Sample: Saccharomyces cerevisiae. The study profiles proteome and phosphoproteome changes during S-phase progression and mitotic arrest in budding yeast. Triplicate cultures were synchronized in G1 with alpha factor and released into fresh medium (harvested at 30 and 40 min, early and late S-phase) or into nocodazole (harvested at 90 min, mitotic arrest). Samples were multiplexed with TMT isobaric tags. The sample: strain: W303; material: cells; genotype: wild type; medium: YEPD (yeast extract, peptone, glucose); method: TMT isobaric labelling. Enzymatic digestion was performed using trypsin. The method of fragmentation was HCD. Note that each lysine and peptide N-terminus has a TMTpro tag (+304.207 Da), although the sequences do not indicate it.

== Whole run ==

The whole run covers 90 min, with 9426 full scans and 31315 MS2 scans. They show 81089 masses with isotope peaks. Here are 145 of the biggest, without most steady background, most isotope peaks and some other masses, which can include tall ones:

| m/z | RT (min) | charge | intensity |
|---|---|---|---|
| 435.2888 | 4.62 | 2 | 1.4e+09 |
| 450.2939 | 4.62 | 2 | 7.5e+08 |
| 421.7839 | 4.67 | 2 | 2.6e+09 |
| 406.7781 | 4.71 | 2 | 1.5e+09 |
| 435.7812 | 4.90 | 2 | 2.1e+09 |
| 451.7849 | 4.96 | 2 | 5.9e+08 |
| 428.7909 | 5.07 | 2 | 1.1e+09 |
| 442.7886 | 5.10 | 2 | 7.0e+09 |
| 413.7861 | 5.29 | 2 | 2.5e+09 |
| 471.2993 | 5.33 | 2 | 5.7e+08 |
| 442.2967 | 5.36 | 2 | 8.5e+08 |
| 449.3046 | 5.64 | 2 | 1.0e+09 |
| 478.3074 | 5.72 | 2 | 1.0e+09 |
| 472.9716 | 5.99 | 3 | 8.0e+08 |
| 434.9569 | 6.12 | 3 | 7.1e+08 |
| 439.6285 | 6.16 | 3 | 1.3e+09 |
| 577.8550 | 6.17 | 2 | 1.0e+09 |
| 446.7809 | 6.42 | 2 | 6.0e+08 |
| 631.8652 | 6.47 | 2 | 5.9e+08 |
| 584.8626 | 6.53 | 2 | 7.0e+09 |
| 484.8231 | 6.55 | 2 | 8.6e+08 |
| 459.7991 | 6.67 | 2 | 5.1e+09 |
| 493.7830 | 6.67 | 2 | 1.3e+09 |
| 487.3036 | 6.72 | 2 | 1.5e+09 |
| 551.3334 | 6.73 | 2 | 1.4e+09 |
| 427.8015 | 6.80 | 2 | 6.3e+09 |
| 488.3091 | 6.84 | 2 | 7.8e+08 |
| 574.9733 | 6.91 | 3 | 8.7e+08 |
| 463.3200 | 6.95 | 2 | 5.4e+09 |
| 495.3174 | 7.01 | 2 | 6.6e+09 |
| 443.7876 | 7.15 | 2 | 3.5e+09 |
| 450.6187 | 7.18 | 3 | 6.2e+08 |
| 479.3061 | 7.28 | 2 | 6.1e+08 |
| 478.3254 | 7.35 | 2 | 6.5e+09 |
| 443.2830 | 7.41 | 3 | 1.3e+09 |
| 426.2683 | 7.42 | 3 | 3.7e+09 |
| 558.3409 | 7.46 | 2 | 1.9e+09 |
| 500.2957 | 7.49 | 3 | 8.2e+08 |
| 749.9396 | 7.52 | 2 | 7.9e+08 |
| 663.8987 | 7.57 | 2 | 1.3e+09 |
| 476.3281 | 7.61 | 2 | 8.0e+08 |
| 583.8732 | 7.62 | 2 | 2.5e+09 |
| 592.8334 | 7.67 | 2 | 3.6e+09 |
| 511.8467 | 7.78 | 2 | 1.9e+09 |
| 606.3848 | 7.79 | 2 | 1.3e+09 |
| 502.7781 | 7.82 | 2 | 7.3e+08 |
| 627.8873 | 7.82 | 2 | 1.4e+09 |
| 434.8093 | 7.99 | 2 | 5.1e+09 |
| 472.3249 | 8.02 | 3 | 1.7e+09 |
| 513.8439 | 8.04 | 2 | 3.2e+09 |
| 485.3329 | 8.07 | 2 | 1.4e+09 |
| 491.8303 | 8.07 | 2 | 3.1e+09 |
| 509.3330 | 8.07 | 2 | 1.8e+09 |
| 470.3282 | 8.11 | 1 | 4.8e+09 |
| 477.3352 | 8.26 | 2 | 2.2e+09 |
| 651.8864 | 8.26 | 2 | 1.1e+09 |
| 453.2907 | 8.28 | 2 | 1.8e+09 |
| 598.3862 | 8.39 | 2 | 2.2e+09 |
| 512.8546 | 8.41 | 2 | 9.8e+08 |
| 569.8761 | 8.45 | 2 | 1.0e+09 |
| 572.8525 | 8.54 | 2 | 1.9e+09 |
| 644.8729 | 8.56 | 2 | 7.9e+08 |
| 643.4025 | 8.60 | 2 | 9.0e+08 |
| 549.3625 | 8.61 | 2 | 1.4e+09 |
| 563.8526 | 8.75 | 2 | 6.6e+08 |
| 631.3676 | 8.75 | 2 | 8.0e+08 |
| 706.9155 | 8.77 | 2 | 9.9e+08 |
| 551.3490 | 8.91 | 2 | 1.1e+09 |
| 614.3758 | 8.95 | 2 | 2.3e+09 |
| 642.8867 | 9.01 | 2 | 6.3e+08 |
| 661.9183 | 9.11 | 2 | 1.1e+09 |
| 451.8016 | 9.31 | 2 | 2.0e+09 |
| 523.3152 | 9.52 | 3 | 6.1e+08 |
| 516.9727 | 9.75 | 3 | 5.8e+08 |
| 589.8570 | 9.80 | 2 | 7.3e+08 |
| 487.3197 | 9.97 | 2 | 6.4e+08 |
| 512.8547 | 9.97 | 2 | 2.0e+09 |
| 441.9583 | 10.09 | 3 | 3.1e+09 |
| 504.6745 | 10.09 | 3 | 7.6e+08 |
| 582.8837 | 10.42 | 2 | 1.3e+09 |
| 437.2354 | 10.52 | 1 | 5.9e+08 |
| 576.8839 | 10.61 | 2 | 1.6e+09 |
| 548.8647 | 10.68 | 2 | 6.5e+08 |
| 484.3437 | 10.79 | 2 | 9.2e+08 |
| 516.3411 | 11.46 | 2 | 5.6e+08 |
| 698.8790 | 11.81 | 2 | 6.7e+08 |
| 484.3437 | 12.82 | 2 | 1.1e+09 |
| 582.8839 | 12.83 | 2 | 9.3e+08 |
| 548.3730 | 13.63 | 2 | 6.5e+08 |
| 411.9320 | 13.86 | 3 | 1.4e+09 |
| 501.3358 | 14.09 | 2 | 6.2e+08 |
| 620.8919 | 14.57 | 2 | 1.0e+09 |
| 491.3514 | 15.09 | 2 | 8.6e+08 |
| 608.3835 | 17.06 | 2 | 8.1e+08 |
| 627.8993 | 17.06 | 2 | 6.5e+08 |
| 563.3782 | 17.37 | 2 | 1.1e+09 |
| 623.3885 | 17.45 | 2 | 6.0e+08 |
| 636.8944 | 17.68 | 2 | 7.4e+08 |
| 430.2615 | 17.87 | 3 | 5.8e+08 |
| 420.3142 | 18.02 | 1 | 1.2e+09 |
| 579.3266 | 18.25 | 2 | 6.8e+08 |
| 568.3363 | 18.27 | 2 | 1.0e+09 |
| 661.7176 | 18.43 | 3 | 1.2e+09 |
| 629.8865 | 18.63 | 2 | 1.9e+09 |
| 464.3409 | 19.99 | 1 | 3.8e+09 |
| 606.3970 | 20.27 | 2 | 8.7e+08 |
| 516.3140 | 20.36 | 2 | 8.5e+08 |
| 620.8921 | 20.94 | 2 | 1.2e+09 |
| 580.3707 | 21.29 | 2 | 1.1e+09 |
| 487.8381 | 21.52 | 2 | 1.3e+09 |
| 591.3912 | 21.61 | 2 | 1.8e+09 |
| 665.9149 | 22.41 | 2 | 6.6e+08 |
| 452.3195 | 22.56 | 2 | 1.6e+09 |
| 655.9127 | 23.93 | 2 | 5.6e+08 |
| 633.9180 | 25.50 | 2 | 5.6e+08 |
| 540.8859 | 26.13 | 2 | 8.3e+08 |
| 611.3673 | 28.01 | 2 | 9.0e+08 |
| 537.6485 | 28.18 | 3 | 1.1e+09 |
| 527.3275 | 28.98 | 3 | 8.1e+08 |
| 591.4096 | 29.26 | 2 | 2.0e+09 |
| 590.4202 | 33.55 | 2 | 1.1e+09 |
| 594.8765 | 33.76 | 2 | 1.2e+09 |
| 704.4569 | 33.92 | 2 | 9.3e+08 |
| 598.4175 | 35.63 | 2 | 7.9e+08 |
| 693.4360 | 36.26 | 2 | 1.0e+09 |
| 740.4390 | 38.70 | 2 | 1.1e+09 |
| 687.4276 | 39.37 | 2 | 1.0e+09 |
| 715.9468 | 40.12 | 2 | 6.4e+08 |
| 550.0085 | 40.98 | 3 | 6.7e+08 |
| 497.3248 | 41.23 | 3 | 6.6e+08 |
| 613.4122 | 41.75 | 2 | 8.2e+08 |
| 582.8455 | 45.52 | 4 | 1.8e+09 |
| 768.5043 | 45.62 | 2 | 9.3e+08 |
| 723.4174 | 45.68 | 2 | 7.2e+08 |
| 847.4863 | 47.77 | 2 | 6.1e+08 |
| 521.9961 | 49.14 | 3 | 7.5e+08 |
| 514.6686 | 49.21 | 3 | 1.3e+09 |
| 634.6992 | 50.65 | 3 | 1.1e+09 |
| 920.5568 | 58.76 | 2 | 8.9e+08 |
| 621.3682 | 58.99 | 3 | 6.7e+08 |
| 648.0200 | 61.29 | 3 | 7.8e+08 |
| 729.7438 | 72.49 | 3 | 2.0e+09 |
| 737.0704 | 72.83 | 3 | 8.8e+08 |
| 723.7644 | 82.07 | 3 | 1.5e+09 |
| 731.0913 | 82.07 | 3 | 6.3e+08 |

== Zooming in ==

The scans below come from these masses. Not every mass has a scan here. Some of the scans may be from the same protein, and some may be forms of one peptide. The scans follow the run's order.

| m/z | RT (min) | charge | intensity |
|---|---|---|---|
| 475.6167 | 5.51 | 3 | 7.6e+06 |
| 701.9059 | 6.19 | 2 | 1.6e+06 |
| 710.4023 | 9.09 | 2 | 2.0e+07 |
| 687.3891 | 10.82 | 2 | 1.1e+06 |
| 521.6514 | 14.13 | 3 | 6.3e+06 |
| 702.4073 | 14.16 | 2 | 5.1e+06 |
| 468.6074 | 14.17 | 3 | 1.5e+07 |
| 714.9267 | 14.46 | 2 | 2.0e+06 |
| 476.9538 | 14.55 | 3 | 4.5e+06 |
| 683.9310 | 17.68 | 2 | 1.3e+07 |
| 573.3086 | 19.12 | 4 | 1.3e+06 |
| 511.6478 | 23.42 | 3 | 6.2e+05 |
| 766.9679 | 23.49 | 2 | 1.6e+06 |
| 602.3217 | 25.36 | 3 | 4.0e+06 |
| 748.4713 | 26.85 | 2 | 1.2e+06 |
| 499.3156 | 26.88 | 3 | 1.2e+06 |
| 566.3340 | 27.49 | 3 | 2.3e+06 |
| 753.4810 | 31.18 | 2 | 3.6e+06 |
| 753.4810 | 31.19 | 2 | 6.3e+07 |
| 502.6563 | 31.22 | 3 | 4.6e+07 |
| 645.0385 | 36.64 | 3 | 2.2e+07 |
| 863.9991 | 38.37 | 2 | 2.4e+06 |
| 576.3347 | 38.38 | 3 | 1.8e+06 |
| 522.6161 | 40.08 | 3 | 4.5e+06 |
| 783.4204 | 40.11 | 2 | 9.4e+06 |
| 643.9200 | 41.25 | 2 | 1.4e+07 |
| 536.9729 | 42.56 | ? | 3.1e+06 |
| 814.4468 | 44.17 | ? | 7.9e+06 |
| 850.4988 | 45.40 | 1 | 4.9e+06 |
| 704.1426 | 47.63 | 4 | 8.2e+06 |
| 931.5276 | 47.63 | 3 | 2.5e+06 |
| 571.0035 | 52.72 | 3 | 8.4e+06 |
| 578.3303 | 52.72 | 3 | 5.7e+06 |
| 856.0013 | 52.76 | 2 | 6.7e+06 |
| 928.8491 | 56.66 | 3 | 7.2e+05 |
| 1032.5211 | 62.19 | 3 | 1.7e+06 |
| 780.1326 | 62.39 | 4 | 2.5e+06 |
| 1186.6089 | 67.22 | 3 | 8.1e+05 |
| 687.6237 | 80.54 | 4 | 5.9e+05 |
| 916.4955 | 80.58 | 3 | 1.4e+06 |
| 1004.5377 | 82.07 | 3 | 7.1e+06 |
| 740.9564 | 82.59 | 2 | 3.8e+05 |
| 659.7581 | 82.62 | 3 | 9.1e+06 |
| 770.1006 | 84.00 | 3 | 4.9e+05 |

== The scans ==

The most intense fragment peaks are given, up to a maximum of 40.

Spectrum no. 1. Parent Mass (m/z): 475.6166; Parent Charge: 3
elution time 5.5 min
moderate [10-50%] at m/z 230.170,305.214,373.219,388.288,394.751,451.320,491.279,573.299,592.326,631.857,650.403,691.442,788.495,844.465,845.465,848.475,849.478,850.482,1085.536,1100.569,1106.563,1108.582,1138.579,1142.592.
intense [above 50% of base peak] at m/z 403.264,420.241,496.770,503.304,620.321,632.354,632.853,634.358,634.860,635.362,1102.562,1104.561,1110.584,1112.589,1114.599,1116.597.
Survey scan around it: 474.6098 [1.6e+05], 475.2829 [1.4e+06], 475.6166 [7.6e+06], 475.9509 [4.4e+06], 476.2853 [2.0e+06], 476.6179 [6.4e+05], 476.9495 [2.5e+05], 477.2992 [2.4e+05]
Peptide call: DAEPTRK 55%
Assigned peaks: 305.214: cleaved tag, 394.751: y4-NH3^2, 403.264: y4^2, 420.241: b1, 451.320: y1, 491.279: b2, 503.304: y6^2, 592.326: a3, 620.321: b3, 691.442: y3-NH3, 788.495: y4-NH3

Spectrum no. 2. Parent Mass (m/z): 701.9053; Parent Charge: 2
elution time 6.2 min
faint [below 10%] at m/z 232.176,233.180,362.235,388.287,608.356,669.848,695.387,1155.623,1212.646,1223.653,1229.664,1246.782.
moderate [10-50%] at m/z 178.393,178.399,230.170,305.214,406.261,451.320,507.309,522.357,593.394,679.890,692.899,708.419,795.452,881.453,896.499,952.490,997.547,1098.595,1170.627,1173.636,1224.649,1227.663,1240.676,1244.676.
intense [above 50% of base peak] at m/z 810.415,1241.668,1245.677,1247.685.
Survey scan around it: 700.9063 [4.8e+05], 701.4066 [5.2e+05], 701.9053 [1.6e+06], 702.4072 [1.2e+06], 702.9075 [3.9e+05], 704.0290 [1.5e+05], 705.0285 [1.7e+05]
Peptide call: TTTSDAAK 99%
Assigned peaks: 305.214: cleaved tag, 406.261: b1, 451.320: y1, 507.309: b2, 522.357: y2, 593.394: y3, 608.356: b3, 692.899: prec-H2O^2, 695.387: b4, 708.419: y4, 795.452: y5, 810.415: b5, 881.453: b6, 896.499: y6, 952.490: b7, 997.547: y7

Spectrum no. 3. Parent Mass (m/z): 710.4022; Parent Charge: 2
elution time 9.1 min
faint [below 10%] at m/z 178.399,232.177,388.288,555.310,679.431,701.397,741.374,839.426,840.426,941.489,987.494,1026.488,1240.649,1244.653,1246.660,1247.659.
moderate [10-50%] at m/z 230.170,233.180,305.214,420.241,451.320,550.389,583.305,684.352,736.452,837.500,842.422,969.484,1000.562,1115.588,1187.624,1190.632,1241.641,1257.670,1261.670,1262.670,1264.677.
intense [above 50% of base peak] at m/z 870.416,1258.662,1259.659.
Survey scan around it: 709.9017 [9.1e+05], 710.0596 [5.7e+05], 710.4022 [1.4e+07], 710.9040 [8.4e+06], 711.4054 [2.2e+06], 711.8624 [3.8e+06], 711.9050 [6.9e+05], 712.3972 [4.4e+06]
Peptide call: DYTGEVK 99%
Assigned peaks: 305.214: cleaved tag, 420.241: b1, 451.320: y1, 550.389: y2, 555.310: a2, 583.305: b2, 679.431: y3, 684.352: b3, 701.397: prec-H2O^2, 736.452: y4, 741.374: b4, 837.500: y5, 842.422: a5, 870.416: b5, 941.489: a6, 969.484: b6, 1000.562: y6

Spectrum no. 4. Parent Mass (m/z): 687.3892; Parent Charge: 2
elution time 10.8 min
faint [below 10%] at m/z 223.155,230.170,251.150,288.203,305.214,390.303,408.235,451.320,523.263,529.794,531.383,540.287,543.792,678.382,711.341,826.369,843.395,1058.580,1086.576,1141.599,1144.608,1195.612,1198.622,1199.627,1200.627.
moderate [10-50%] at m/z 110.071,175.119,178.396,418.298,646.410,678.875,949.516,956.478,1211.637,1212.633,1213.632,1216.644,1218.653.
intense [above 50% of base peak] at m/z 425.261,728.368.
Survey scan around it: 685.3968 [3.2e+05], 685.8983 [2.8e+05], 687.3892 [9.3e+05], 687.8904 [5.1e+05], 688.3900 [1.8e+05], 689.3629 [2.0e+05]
Peptide call: IIDSTDHIR 99%
Assigned peaks: 110.071: immonium H, 175.119: y1, 223.155: HI-CO internal, 251.150: HI internal, 288.203: y2, 305.214: cleaved tag, 390.303: a1, 408.235: y3-NH3, 418.298: b1, 425.261: y3, 523.263: y4-NH3, 531.383: b2, 540.287: y4, 543.792: b7^2, 646.410: b3, 678.382: prec-H2O^2, 678.875: prec-NH3^2, 711.341: y6-NH3, 728.368: y6, 826.369: y7-NH3, 843.395: y7, 949.516: b6, 956.478: y8, 1058.580: a7, 1086.576: b7

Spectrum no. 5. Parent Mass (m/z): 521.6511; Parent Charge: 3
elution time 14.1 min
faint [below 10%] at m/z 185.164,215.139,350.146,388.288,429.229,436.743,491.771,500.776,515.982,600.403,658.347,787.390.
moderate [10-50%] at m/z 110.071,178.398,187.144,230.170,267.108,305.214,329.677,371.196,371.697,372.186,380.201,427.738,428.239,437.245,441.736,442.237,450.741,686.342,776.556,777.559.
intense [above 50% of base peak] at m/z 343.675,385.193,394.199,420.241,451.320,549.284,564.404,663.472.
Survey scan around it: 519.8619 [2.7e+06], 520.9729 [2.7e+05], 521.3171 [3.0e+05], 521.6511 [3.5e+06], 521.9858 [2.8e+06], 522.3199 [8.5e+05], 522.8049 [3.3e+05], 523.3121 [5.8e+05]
Peptide call: DEHTIVIK 99%
Assigned peaks: 110.071: immonium H, 187.144: TI-CO internal, 215.139: TI internal, 267.108: EH internal, 305.214: cleaved tag, 343.675: b3^2, 385.193: b4-H2O^2, 394.199: b4^2, 420.241: b1, 441.736: b5-H2O^2, 442.237: b5-H2O^2 13C, 450.741: b5^2, 451.320: y1, 549.284: b2, 564.404: y2, 658.347: a3, 663.472: y3, 686.342: b3, 776.556: y4, 787.390: b4

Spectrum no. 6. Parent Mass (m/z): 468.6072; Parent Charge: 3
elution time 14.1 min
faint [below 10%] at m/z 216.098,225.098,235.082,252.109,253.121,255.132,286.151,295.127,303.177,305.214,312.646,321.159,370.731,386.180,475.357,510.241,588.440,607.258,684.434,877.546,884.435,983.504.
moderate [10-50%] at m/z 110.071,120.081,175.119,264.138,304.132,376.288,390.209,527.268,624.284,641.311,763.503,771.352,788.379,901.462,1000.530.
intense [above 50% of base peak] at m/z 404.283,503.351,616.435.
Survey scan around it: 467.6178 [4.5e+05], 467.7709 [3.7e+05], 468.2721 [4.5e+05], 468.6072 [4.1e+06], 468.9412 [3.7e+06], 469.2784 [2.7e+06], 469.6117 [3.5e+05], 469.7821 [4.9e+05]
Peptide call: VVLFNHSQR 99%
Assigned peaks: 110.071: immonium H, 120.081: immonium F, 175.119: y1, 216.098: SQ internal, 225.098: HS internal, 252.109: NH internal, 255.132: y4-H2O^2, 264.138: y4^2, 286.151: y2-NH3, 303.177: y2, 305.214: cleaved tag, 312.646: y5-NH3^2, 321.159: y5^2, 376.288: a1, 386.180: y6-NH3^2, 390.209: y3, 404.283: b1, 475.357: a2, 503.351: b2, 510.241: y4-NH3, 527.268: y4, 588.440: a3, 616.435: b3, 624.284: y5-NH3, 641.311: y5, 763.503: b4, 771.352: y6-NH3, 788.379: y6, 877.546: b5, 884.435: y7-NH3, 901.462: y7, 983.504: y8-NH3, 1000.530: y8

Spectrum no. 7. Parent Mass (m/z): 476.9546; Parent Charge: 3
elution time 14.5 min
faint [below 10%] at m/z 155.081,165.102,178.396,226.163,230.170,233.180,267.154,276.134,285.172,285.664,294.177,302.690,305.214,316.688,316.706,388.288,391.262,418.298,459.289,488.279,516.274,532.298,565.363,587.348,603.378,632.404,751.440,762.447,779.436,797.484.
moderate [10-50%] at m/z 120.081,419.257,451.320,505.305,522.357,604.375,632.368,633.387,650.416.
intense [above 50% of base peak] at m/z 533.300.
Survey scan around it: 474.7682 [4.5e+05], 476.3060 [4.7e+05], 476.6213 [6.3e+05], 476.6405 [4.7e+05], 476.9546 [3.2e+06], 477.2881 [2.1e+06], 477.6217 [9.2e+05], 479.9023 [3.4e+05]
Peptide call: NNVFQAK 99%
Assigned peaks: 120.081: immonium F, 226.163: y1^2, 276.134: FQ internal, 305.214: cleaved tag, 391.262: a1, 419.257: b1, 451.320: y1, 505.305: a2, 516.274: b2-NH3, 522.357: y2, 533.300: b2, 604.375: a3, 632.368: b3, 632.404: y3-H2O, 633.387: y3-NH3, 650.416: y3, 751.440: a4, 779.436: b4, 797.484: y4

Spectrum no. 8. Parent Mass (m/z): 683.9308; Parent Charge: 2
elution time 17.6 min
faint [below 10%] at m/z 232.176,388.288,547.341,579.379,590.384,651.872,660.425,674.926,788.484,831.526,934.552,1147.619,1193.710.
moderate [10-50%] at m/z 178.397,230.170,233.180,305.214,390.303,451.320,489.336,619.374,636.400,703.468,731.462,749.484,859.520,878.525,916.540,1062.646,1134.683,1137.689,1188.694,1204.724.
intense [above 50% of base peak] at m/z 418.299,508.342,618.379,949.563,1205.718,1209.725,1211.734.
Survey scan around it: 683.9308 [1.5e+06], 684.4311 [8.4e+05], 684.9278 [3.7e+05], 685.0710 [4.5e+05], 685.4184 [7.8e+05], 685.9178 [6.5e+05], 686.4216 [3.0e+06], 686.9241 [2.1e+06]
Peptide call: IAEIQGK 99%
Assigned peaks: 305.214: cleaved tag, 390.303: a1, 418.299: b1, 451.320: y1, 489.336: b2, 508.342: y2, 590.384: a3, 618.379: b3, 619.374: y3-NH3, 636.400: y3, 674.926: prec-H2O^2, 703.468: a4, 731.462: b4, 749.484: y4, 831.526: a5, 859.520: b5, 878.525: y5, 916.540: b6, 949.563: y6

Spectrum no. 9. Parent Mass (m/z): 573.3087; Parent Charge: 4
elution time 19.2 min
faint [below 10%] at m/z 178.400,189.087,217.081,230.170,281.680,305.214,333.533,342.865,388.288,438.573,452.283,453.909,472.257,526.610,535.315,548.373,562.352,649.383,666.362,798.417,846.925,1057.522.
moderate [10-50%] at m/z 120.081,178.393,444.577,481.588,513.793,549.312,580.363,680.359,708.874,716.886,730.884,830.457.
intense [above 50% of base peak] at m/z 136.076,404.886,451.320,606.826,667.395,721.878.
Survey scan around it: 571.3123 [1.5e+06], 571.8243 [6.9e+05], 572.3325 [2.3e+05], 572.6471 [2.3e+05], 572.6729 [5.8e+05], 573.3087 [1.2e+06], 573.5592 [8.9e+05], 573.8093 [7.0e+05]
Peptide call: FPRPSHADFTYSEK 99%
Assigned peaks: 120.081: immonium F, 136.076: immonium Y, 189.087: SE-CO internal, 217.081: SE internal, 281.680: y2-H2O^2, 305.214: cleaved tag, 342.865: b6^3, 404.886: b8^3, 451.320: y1, 452.283: b1, 453.909: b9^3, 513.793: b6^2, 549.312: b7^2, 562.352: y2-H2O, 580.363: y2, 606.826: b8^2, 649.383: y3-H2O, 667.395: y3, 680.359: b9^2, 721.878: b10-H2O^2, 730.884: b10^2, 830.457: y4, 846.925: b12-H2O^2

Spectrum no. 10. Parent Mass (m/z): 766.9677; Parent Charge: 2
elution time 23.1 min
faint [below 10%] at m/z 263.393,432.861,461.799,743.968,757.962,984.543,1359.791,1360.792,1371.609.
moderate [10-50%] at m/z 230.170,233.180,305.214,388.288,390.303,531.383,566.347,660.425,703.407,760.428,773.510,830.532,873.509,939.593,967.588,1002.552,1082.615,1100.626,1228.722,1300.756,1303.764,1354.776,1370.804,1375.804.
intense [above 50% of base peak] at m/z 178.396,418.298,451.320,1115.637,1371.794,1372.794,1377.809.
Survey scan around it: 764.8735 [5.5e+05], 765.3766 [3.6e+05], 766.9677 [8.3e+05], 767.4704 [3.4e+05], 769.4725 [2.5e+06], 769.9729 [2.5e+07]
Peptide call: IIELGHDK 99%
Assigned peaks: 305.214: cleaved tag, 390.303: a1, 418.298: b1, 451.320: y1, 531.383: b2, 566.347: y2, 660.425: b3, 703.407: y3, 757.962: prec-H2O^2, 760.428: y4, 773.510: b4, 830.532: b5, 873.509: y5, 939.593: a6, 967.588: b6, 984.543: y6-H2O, 1002.552: y6, 1082.615: b7, 1115.637: y7

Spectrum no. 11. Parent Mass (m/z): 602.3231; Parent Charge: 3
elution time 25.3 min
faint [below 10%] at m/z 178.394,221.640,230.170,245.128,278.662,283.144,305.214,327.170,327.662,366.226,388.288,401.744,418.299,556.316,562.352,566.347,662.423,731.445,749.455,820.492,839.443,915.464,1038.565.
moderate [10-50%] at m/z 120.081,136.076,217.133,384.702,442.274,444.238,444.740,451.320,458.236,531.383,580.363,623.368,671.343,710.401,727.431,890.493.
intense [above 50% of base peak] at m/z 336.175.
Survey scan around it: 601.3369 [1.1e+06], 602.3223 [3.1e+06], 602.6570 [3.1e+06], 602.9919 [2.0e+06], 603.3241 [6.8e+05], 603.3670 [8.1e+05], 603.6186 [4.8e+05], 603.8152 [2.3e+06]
Peptide call: HNDPFYFEK 99%
Assigned peaks: 120.081: immonium F, 136.076: immonium Y, 217.133: PF-CO internal, 221.640: b1^2, 245.128: PF internal, 278.662: b2^2, 305.214: cleaved tag, 327.170: b3-H2O^2, 327.662: b3-NH3^2, 336.175: b3^2, 384.702: b4^2, 442.274: b1, 451.320: y1, 458.236: b5^2, 556.316: b2, 562.352: y2-H2O, 580.363: y2, 671.343: b3, 710.401: y3-NH3, 727.431: y3, 890.493: y4, 915.464: b5

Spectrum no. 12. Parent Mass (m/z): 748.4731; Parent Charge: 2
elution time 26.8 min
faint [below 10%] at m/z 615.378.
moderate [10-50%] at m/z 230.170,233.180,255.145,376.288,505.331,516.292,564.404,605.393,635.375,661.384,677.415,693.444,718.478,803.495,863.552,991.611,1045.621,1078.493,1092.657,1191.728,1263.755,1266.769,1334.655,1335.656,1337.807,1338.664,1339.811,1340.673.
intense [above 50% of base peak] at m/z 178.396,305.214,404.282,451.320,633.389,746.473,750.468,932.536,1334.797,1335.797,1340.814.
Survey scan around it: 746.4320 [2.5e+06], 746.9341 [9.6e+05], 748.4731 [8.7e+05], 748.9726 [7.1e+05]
Peptide call: VTQIGEIK 99%
Assigned peaks: 305.214: cleaved tag, 376.288: a1, 404.282: b1, 451.320: y1, 505.331: b2, 564.404: y2, 605.393: a3, 615.378: b3-H2O, 633.389: b3, 693.444: y3, 718.478: a4, 746.473: b4, 750.468: y4, 803.495: b5, 863.552: y5, 932.536: b6, 991.611: y6, 1045.621: b7, 1092.657: y7

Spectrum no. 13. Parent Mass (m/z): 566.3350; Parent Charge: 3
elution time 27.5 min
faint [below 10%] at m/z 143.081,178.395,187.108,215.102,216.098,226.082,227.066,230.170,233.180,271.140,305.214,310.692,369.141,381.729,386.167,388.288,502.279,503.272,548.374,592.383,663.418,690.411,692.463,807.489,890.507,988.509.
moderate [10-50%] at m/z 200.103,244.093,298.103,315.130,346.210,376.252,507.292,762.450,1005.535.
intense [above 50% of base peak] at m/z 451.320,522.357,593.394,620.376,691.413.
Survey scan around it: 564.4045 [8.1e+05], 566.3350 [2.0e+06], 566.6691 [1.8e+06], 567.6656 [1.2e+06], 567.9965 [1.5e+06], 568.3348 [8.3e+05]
Peptide call: AMALDAQLQK 45% / AMLADAQLQK 15% / AMALADQLQK 10%
The order of two neighbouring residues is in doubt.
Assigned peaks (first sequence): 305.214: cleaved tag, 315.130: DAQ internal, 376.252: b1, 451.320: y1, 507.292: b2, 663.418: a4, 691.413: b4, 692.463: y3, 988.509: b7-NH3, 1005.535: b7

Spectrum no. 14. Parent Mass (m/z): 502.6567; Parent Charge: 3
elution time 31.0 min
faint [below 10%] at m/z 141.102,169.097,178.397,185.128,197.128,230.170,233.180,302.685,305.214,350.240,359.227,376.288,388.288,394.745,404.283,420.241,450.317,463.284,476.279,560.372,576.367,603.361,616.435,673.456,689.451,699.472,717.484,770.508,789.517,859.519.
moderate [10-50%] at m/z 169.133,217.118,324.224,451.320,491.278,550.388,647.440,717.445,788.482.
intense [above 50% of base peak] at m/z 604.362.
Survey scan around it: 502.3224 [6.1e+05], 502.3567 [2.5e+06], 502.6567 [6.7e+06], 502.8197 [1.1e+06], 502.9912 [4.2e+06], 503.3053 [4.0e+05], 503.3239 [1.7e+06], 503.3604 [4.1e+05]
Peptide call: DAIIAAPVK 99%
Assigned peaks: 141.102: AP-CO internal, 169.097: AP internal, 169.133: PV-CO internal, 185.128: AI internal, 197.128: PV internal, 305.214: cleaved tag, 324.224: y3^2, 420.241: b1, 451.320: y1, 463.284: a2, 491.278: b2, 550.388: y2, 576.367: a3, 604.362: b3, 647.440: y3, 689.451: a4, 717.445: b4, 788.482: b5, 789.517: y5, 859.519: b6

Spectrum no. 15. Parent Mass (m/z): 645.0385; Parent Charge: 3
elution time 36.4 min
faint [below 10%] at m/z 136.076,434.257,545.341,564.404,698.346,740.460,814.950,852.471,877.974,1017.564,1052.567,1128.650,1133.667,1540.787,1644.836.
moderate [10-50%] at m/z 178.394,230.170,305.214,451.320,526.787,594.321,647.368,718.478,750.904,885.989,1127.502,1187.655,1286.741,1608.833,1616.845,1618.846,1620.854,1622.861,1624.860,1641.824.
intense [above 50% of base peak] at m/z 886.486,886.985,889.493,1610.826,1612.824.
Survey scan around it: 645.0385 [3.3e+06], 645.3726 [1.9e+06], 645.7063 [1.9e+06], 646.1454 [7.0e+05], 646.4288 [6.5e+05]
Peptide call: IM(ox)TWLSYVPAK 25%
Assigned peaks: 136.076: immonium Y, 305.214: cleaved tag, 451.320: y1, 718.478: y4, 852.471: b4, 1052.567: b6

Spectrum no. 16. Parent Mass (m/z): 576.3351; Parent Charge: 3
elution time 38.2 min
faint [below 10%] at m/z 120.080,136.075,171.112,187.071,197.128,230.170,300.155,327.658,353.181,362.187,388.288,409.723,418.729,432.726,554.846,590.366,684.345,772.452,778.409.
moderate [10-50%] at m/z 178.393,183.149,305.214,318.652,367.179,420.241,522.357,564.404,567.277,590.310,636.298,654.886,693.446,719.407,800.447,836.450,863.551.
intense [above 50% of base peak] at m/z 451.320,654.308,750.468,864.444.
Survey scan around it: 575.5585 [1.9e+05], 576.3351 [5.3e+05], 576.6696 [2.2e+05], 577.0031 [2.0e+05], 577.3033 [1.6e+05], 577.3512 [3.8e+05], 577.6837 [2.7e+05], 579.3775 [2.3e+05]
Peptide call: DM(ox)SPILGELK 99%
Assigned peaks: 171.112: LG internal, 187.071: GE internal, 300.155: LGE internal, 305.214: cleaved tag, 420.241: b1, 451.320: y1, 564.404: y2, 567.277: b2, 590.310: b3-CH4SO, 636.298: b3-H2O, 654.308: b3, 693.446: y3, 750.468: y4, 800.447: b5-CH4SO, 836.450: a5, 863.551: y5, 864.444: b5

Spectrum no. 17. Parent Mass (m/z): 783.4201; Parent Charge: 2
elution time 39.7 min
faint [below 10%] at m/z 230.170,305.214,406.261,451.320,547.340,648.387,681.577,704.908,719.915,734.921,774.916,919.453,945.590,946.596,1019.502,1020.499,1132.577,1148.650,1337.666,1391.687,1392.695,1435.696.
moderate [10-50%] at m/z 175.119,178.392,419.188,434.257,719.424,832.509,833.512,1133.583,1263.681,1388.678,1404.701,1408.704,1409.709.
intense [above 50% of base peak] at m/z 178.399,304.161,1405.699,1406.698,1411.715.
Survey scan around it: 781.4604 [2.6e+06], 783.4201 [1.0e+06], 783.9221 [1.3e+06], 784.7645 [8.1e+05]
Peptide call: ELTALLSDDER 99%
Assigned peaks: 175.119: y1, 304.161: y2, 305.214: cleaved tag, 406.261: a1, 419.188: y3, 434.257: b1, 547.340: b2, 648.387: b3, 719.424: b4, 832.509: b5, 833.512: b5 13C, 945.590: b6, 1019.502: y9, 1132.577: y10

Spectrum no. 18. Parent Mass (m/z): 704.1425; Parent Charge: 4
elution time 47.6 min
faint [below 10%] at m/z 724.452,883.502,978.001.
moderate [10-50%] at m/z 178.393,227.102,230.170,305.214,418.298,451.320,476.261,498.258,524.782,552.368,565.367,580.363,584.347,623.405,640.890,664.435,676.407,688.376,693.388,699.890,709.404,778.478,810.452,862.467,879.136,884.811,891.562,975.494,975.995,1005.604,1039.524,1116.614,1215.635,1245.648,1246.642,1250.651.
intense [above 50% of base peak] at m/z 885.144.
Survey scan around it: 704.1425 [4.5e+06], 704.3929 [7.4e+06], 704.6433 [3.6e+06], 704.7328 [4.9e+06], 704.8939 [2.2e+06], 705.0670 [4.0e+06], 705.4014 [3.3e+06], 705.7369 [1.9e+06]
Peptide call: unidentified

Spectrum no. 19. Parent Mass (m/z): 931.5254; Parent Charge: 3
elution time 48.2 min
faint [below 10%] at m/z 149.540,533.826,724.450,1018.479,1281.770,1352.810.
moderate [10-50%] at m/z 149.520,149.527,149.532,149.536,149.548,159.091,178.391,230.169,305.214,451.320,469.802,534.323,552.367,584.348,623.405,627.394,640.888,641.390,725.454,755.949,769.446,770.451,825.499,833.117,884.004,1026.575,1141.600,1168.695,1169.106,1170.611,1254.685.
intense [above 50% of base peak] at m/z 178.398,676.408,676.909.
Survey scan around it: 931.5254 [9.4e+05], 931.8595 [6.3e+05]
Peptide call: KAEETIAWLDSNTTATK selected as M+1 99%
Assigned peaks: 159.091: immonium W, 305.214: cleaved tag, 451.320: y1, 533.826: b4^2, 534.323: b4^2 13C, 552.367: y2, 584.348: b5^2, 623.405: y3, 640.888: b6^2, 641.390: b6^2 13C, 676.408: b7^2, 676.909: b7^2 13C, 724.450: y4, 725.454: y4 13C, 769.446: b8^2, 825.499: y5, 1026.575: y7, 1141.600: y8, 1254.685: y9

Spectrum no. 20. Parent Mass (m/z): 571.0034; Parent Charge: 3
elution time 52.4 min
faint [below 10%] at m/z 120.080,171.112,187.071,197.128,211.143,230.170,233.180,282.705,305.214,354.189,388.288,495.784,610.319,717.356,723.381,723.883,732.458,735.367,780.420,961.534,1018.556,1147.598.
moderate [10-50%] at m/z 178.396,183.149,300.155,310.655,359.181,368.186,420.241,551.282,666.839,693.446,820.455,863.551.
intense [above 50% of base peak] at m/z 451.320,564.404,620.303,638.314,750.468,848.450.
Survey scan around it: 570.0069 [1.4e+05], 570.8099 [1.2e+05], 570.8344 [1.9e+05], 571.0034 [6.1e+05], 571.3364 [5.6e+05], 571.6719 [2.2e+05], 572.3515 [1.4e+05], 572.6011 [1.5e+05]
Against scan 16, this peptide measures about 16.00 Da lighter. Recurring here: scan 16's b1, y1, y2, y3, y4 and y5. Shifted by that mass: that scan's b2 to 551.282, b3 to 638.314, b5 to 848.450.
Peptide call: DMSPILGELK 99%
Assigned peaks: 171.112: LG internal, 183.149: PI-CO internal, 187.071: GE internal, 211.143: PI internal, 282.705: y2^2, 300.155: LGE internal, 305.214: cleaved tag, 420.241: b1, 451.320: y1, 551.282: b2, 564.404: y2, 610.319: a3, 620.303: b3-H2O, 638.314: b3, 693.446: y3, 717.356: b4-H2O, 732.458: y4-H2O, 735.367: b4, 750.468: y4, 820.455: a5, 848.450: b5, 863.551: y5, 961.534: b6, 1018.556: b7, 1147.598: b8

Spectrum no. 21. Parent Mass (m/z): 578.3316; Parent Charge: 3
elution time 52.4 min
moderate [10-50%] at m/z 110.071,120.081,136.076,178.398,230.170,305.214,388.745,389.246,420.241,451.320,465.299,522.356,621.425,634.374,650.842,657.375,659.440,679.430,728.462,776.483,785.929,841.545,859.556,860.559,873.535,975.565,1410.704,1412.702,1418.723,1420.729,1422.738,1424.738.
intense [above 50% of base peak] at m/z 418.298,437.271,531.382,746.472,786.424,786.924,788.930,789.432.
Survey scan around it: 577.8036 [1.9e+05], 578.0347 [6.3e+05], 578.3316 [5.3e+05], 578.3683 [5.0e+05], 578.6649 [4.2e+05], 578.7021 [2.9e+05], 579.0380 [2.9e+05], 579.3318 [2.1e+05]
Peptide call: no reliable match

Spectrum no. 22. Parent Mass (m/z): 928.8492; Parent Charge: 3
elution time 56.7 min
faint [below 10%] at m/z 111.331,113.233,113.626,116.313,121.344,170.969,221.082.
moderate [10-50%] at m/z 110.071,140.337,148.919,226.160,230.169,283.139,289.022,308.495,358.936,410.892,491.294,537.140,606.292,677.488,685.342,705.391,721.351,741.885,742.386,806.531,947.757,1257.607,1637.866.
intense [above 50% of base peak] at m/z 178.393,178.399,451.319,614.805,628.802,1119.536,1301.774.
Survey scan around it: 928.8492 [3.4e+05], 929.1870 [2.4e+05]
Peptide call: WVDENGNHLLPANNVELIK selected as M+1 99%
Assigned peaks: 110.071: immonium H, 283.139: PAN internal, 451.319: y1, 491.294: b1, 628.802: b8^2, 677.488: y3, 685.342: b9^2, 705.391: b3, 741.885: b10^2, 742.386: b10^2 13C, 806.531: y4, 1119.536: b7, 1301.774: y9

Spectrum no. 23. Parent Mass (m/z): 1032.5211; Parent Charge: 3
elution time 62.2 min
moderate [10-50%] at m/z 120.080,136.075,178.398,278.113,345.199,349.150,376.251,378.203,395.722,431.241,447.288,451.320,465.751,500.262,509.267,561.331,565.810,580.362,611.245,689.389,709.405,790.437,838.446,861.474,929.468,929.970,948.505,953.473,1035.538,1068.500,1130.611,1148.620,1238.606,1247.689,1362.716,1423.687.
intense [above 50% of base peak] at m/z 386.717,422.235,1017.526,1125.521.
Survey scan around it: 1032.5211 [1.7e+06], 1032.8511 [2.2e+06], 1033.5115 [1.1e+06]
Peptide call: AANQTASSIVDFYNAIGDDEEEK 90%
Assigned peaks: 120.080: immonium F, 136.075: immonium Y, 278.113: YN internal, 349.150: YNA internal, 376.251: b1, 447.288: b2, 451.320: y1, 561.331: b3, 580.362: y2, 689.389: b4, 709.405: y3, 790.437: b5, 838.446: y4, 861.474: b6, 948.505: b7, 953.473: y5, 1017.526: b8-H2O, 1035.538: b8, 1068.500: y6, 1125.521: y7, 1130.611: b9-H2O, 1148.620: b9, 1238.606: y8, 1247.689: b10, 1362.716: b11, 1423.687: y10

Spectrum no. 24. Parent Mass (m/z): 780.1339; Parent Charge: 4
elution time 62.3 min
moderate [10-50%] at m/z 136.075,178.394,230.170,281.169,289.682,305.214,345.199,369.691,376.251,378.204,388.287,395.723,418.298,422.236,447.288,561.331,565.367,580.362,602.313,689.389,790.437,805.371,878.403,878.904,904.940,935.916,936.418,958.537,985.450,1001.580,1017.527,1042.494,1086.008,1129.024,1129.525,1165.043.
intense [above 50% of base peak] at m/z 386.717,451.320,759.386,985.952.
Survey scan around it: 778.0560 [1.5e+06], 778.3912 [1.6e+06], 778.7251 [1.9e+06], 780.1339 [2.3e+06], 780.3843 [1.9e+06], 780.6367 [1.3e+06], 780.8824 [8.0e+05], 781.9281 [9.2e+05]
Relative to scan 23, this peptide measures about 21.97 Da heavier. The peaks in common include that scan's b1, b2, b3, b4, b5, y1 and y2.
Peptide call: AANQTASSIVDFYNAIGDDEEEK plus a sodium ion in place of a proton (+21.982 Da), site not determined 90%
Assigned peaks: 136.075: immonium Y, 305.214: cleaved tag, 376.251: b1, 447.288: b2, 451.320: y1, 561.331: b3, 580.362: y2, 689.389: b4, 790.437: b5, 878.403: y12^2, 878.904: y12^2 13C, 935.916: y13^2, 936.418: y13^2 13C, 985.450: y14^2, 985.952: y14^2 13C, 1017.527: b8-H2O, 1129.024: y17^2, 1129.525: y17^2 13C

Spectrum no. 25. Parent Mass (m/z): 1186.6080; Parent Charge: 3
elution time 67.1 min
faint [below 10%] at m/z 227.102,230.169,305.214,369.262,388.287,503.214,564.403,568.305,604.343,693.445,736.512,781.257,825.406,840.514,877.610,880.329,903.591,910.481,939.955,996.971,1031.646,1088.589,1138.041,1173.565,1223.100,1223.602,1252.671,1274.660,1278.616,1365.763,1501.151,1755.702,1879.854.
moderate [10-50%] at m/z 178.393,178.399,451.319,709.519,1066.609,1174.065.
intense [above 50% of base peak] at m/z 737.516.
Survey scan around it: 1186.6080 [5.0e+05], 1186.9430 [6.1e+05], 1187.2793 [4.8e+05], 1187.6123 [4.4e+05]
Peptide call: unknown

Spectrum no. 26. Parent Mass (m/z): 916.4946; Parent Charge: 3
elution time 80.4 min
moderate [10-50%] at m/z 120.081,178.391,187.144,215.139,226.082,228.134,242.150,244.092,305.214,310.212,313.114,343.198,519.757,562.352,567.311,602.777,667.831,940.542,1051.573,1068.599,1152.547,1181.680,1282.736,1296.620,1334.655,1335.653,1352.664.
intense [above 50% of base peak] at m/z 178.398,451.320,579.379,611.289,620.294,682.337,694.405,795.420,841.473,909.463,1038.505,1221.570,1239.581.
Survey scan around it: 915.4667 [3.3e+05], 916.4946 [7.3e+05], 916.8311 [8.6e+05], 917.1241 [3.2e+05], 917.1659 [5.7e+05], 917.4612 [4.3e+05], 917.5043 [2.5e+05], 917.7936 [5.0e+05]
Peptide call: FDDINENSILTIQVFDQK 99%
Assigned peaks: 120.081: immonium F, 187.144: LT-CO internal, 215.139: LT internal, 226.082: NE-H2O internal, 228.134: IN internal, 242.150: IQ internal, 244.092: NE internal, 305.214: cleaved tag, 343.198: TIQ internal, 451.320: y1, 562.352: y2-NH3, 567.311: b2, 579.379: y2, 682.337: b3, 694.405: y3, 795.420: b4, 841.473: y4, 909.463: b5, 940.542: y5, 1038.505: b6, 1051.573: y6-NH3, 1068.599: y6, 1152.547: b7, 1181.680: y7, 1221.570: b8-H2O, 1239.581: b8, 1282.736: y8, 1334.655: b9-H2O, 1335.653: b9-H2O 13C, 1352.664: b9

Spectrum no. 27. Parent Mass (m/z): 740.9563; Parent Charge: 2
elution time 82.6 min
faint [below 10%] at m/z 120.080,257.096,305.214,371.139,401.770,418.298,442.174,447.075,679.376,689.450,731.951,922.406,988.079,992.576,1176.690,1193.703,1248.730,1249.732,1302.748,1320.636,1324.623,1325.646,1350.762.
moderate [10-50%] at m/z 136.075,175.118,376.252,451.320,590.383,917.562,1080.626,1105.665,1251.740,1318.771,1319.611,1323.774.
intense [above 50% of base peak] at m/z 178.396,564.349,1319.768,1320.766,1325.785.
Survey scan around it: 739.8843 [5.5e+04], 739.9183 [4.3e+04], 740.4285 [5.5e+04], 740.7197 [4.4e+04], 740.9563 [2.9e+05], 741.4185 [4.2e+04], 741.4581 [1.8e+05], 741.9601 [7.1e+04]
Peptide call: ALTVIDYLIR 99%
Assigned peaks: 136.075: immonium Y, 175.118: y1, 305.214: cleaved tag, 376.252: b1, 564.349: y4, 590.383: b3, 679.376: y5, 689.450: b4, 731.951: prec-H2O^2, 917.562: b6, 992.576: y8, 1080.626: b7, 1105.665: y9, 1193.703: b8

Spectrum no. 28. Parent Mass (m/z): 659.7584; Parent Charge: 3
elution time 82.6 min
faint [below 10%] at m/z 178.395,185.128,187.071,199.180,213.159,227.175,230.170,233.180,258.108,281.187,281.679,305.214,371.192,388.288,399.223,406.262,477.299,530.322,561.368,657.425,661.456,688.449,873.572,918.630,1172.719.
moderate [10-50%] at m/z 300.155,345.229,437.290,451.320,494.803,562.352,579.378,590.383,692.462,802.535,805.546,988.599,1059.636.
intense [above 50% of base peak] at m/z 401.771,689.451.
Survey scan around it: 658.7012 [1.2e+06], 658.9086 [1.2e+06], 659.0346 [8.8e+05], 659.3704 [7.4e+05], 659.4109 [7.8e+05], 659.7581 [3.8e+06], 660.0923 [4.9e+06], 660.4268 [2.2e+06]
Peptide call: TALVLADALLIQK 99%
Assigned peaks: 185.128: AL internal, 187.071: AD internal, 199.180: LL-CO internal, 213.159: LV internal, 227.175: LL internal, 258.108: ADA internal, 281.679: y2-NH3^2, 300.155: LAD internal, 305.214: cleaved tag, 371.192: LADA internal, 399.223: VLAD internal, 406.262: b1, 451.320: y1, 477.299: b2, 561.368: y2-H2O, 562.352: y2-NH3, 579.378: y2, 590.383: b3, 661.456: a4, 689.451: b4, 692.462: y3, 802.535: b5, 805.546: y4, 873.572: b6, 918.630: y5, 988.599: b7, 1059.636: b8, 1172.719: b9

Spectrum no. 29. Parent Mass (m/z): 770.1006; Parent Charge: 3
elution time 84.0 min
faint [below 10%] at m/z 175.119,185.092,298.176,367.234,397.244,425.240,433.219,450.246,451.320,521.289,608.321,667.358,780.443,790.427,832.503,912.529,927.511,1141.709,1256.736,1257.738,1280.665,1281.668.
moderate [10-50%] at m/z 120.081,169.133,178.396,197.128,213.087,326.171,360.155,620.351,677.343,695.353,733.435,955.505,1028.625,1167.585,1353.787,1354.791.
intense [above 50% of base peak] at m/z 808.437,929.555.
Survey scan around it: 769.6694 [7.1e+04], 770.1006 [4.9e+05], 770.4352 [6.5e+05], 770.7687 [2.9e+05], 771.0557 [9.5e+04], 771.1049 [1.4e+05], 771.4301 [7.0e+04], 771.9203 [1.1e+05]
Peptide call: TDSSIFPDLVPVLGIFQR 99%
Assigned peaks: 120.081: immonium F, 169.133: VP-CO internal, 175.119: y1, 185.092: PD-CO internal, 197.128: VP internal, 213.087: PD internal, 326.171: PDL internal, 360.155: FPD internal, 367.234: PVLG internal, 425.240: PDLV internal, 433.219: y3-NH3, 450.246: y3, 521.289: b2, 608.321: b3, 620.351: y5, 667.358: a4, 677.343: b4-H2O, 695.353: b4, 733.435: y6, 780.443: a5, 790.427: b5-H2O, 808.437: b5, 832.503: y7, 912.529: y8-NH3, 927.511: a6, 929.555: y8, 955.505: b6, 1028.625: y9, 1141.709: y10, 1167.585: b8, 1256.736: y11, 1257.738: y11 13C, 1280.665: b9, 1281.668: b9 13C, 1353.787: y12, 1354.791: y12 13C

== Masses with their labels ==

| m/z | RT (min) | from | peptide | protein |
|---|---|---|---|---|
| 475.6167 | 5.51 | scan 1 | DAEPTRK (uncertain) | GIM4, if the peptide is right |
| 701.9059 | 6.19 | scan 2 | TTTSDAAK | YCP4 |
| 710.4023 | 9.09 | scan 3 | DYTGEVK | DUT1 |
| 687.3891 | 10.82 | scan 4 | IIDSTDHIR | LRP1 |
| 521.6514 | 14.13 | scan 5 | DEHTIVIK | GIM4 |
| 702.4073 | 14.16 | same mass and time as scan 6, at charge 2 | VVLFNHSQR | DUT1 |
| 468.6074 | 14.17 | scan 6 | VVLFNHSQR | DUT1 |
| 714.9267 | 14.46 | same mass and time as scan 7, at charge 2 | NNVFQAK | GIM4 |
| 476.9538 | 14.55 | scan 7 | NNVFQAK | GIM4 |
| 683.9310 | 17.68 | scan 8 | IAEIQGK | YCP4 |
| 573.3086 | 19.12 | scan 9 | FPRPSHADFTYSEK | ARO2 |
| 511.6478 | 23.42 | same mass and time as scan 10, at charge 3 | IIELGHDK | GIM4 |
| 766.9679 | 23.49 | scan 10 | IIELGHDK | GIM4 |
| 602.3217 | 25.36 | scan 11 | HNDPFYFEK | ARO2 |
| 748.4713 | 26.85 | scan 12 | VTQIGEIK | ARO2 |
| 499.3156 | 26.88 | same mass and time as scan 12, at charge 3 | VTQIGEIK | ARO2 |
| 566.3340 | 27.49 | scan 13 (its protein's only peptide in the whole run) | AMALDAQLQK (only a guess) | TGL2, if the peptide is right (rests on one peptide) |
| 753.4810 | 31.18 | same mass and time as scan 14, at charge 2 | DAIIAAPVK | HMO1 |
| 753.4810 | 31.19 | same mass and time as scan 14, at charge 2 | DAIIAAPVK | HMO1 |
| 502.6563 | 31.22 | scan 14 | DAIIAAPVK | HMO1 |
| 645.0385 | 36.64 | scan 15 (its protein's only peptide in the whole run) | IM(ox)TWLSYVPAK (only a guess) | HFA1, if the peptide is right (rests on one peptide) |
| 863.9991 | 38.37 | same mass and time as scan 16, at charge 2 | DM(ox)SPILGELK | LRP1 |
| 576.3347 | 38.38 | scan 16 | DM(ox)SPILGELK | LRP1 |
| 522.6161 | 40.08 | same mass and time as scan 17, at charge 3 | ELTALLSDDER | ENT1 |
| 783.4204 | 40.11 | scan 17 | ELTALLSDDER | ENT1 |
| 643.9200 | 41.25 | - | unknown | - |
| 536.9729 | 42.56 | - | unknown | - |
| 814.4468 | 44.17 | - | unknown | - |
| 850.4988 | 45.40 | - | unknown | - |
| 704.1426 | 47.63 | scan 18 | unknown | - |
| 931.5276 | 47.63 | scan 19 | KAEETIAWLDSNTTATK selected as M+1 | SSA2 |
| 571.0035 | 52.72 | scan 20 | DMSPILGELK | LRP1 |
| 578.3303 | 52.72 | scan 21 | unknown | - |
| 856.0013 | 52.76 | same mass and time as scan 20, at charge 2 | DMSPILGELK | LRP1 |
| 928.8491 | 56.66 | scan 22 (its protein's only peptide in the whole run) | WVDENGNHLLPANNVELIK selected as M+1 | CSE1 (rests on one peptide) |
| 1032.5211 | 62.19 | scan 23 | AANQTASSIVDFYNAIGDDEEEK | HMO1 |
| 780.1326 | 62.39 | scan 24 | AANQTASSIVDFYNAIGDDEEEK with a sodium ion in place of a proton (+21.982 Da); the site is not settled | HMO1 |
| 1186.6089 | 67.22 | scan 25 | unknown | - |
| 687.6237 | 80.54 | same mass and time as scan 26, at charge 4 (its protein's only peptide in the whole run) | FDDINENSILTIQVFDQK | RSP5 (rests on one peptide) |
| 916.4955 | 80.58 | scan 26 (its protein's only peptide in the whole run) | FDDINENSILTIQVFDQK | RSP5 (rests on one peptide) |
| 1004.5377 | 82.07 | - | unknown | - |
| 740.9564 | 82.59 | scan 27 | ALTVIDYLIR | ENT1 |
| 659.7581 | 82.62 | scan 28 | TALVLADALLIQK | ARO2 |
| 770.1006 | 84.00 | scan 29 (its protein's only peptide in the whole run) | TDSSIFPDLVPVLGIFQR | CSE1 (rests on one peptide) |

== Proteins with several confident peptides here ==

- Scans 2 and 8: 2 peptides of Flavoprotein-like protein YCP4 (YCP4, P25349). These scans cover residues 185-191 and 214-221 of its 247 residues.
- Scans 3 and 6: 2 peptides of Deoxyuridine 5'-triphosphate nucleotidohydrolase (DUT1, P33317). These scans cover residues 87-102 of its 147 residues.
- Scans 4, 16 and 20: 2 peptides of Exosome complex protein LRP1 (LRP1, P38801). These scans cover residues 72-81 and 155-163 of its 184 residues.
- Scans 5, 7 and 10: 3 peptides of Prefoldin subunit 2 (GIM4, P40005). These scans cover residues 5-11 and 26-41 of its 111 residues. Scan 1 may belong here too.
- Scans 9, 11, 12 and 28: 4 peptides of Chorismate synthase ARO2 (ARO2, P28777). These scans cover residues 99-112, 155-162, 271-279 and 354-366 of its 376 residues.
- Scans 14, 23 and 24: 2 peptides of High mobility group protein 1 (HMO1, Q03973). These scans cover residues 26-48 and 85-93 of its 246 residues.
- Scans 17 and 27: 2 peptides of Epsin-1 (ENT1, Q12518). These scans cover residues 76-85 and 128-138 of its 454 residues.
- Scans 22 and 29: 2 peptides of Importin alpha re-exporter (CSE1, P33307). These scans cover residues 69-87 and 711-728 of its 960 residues.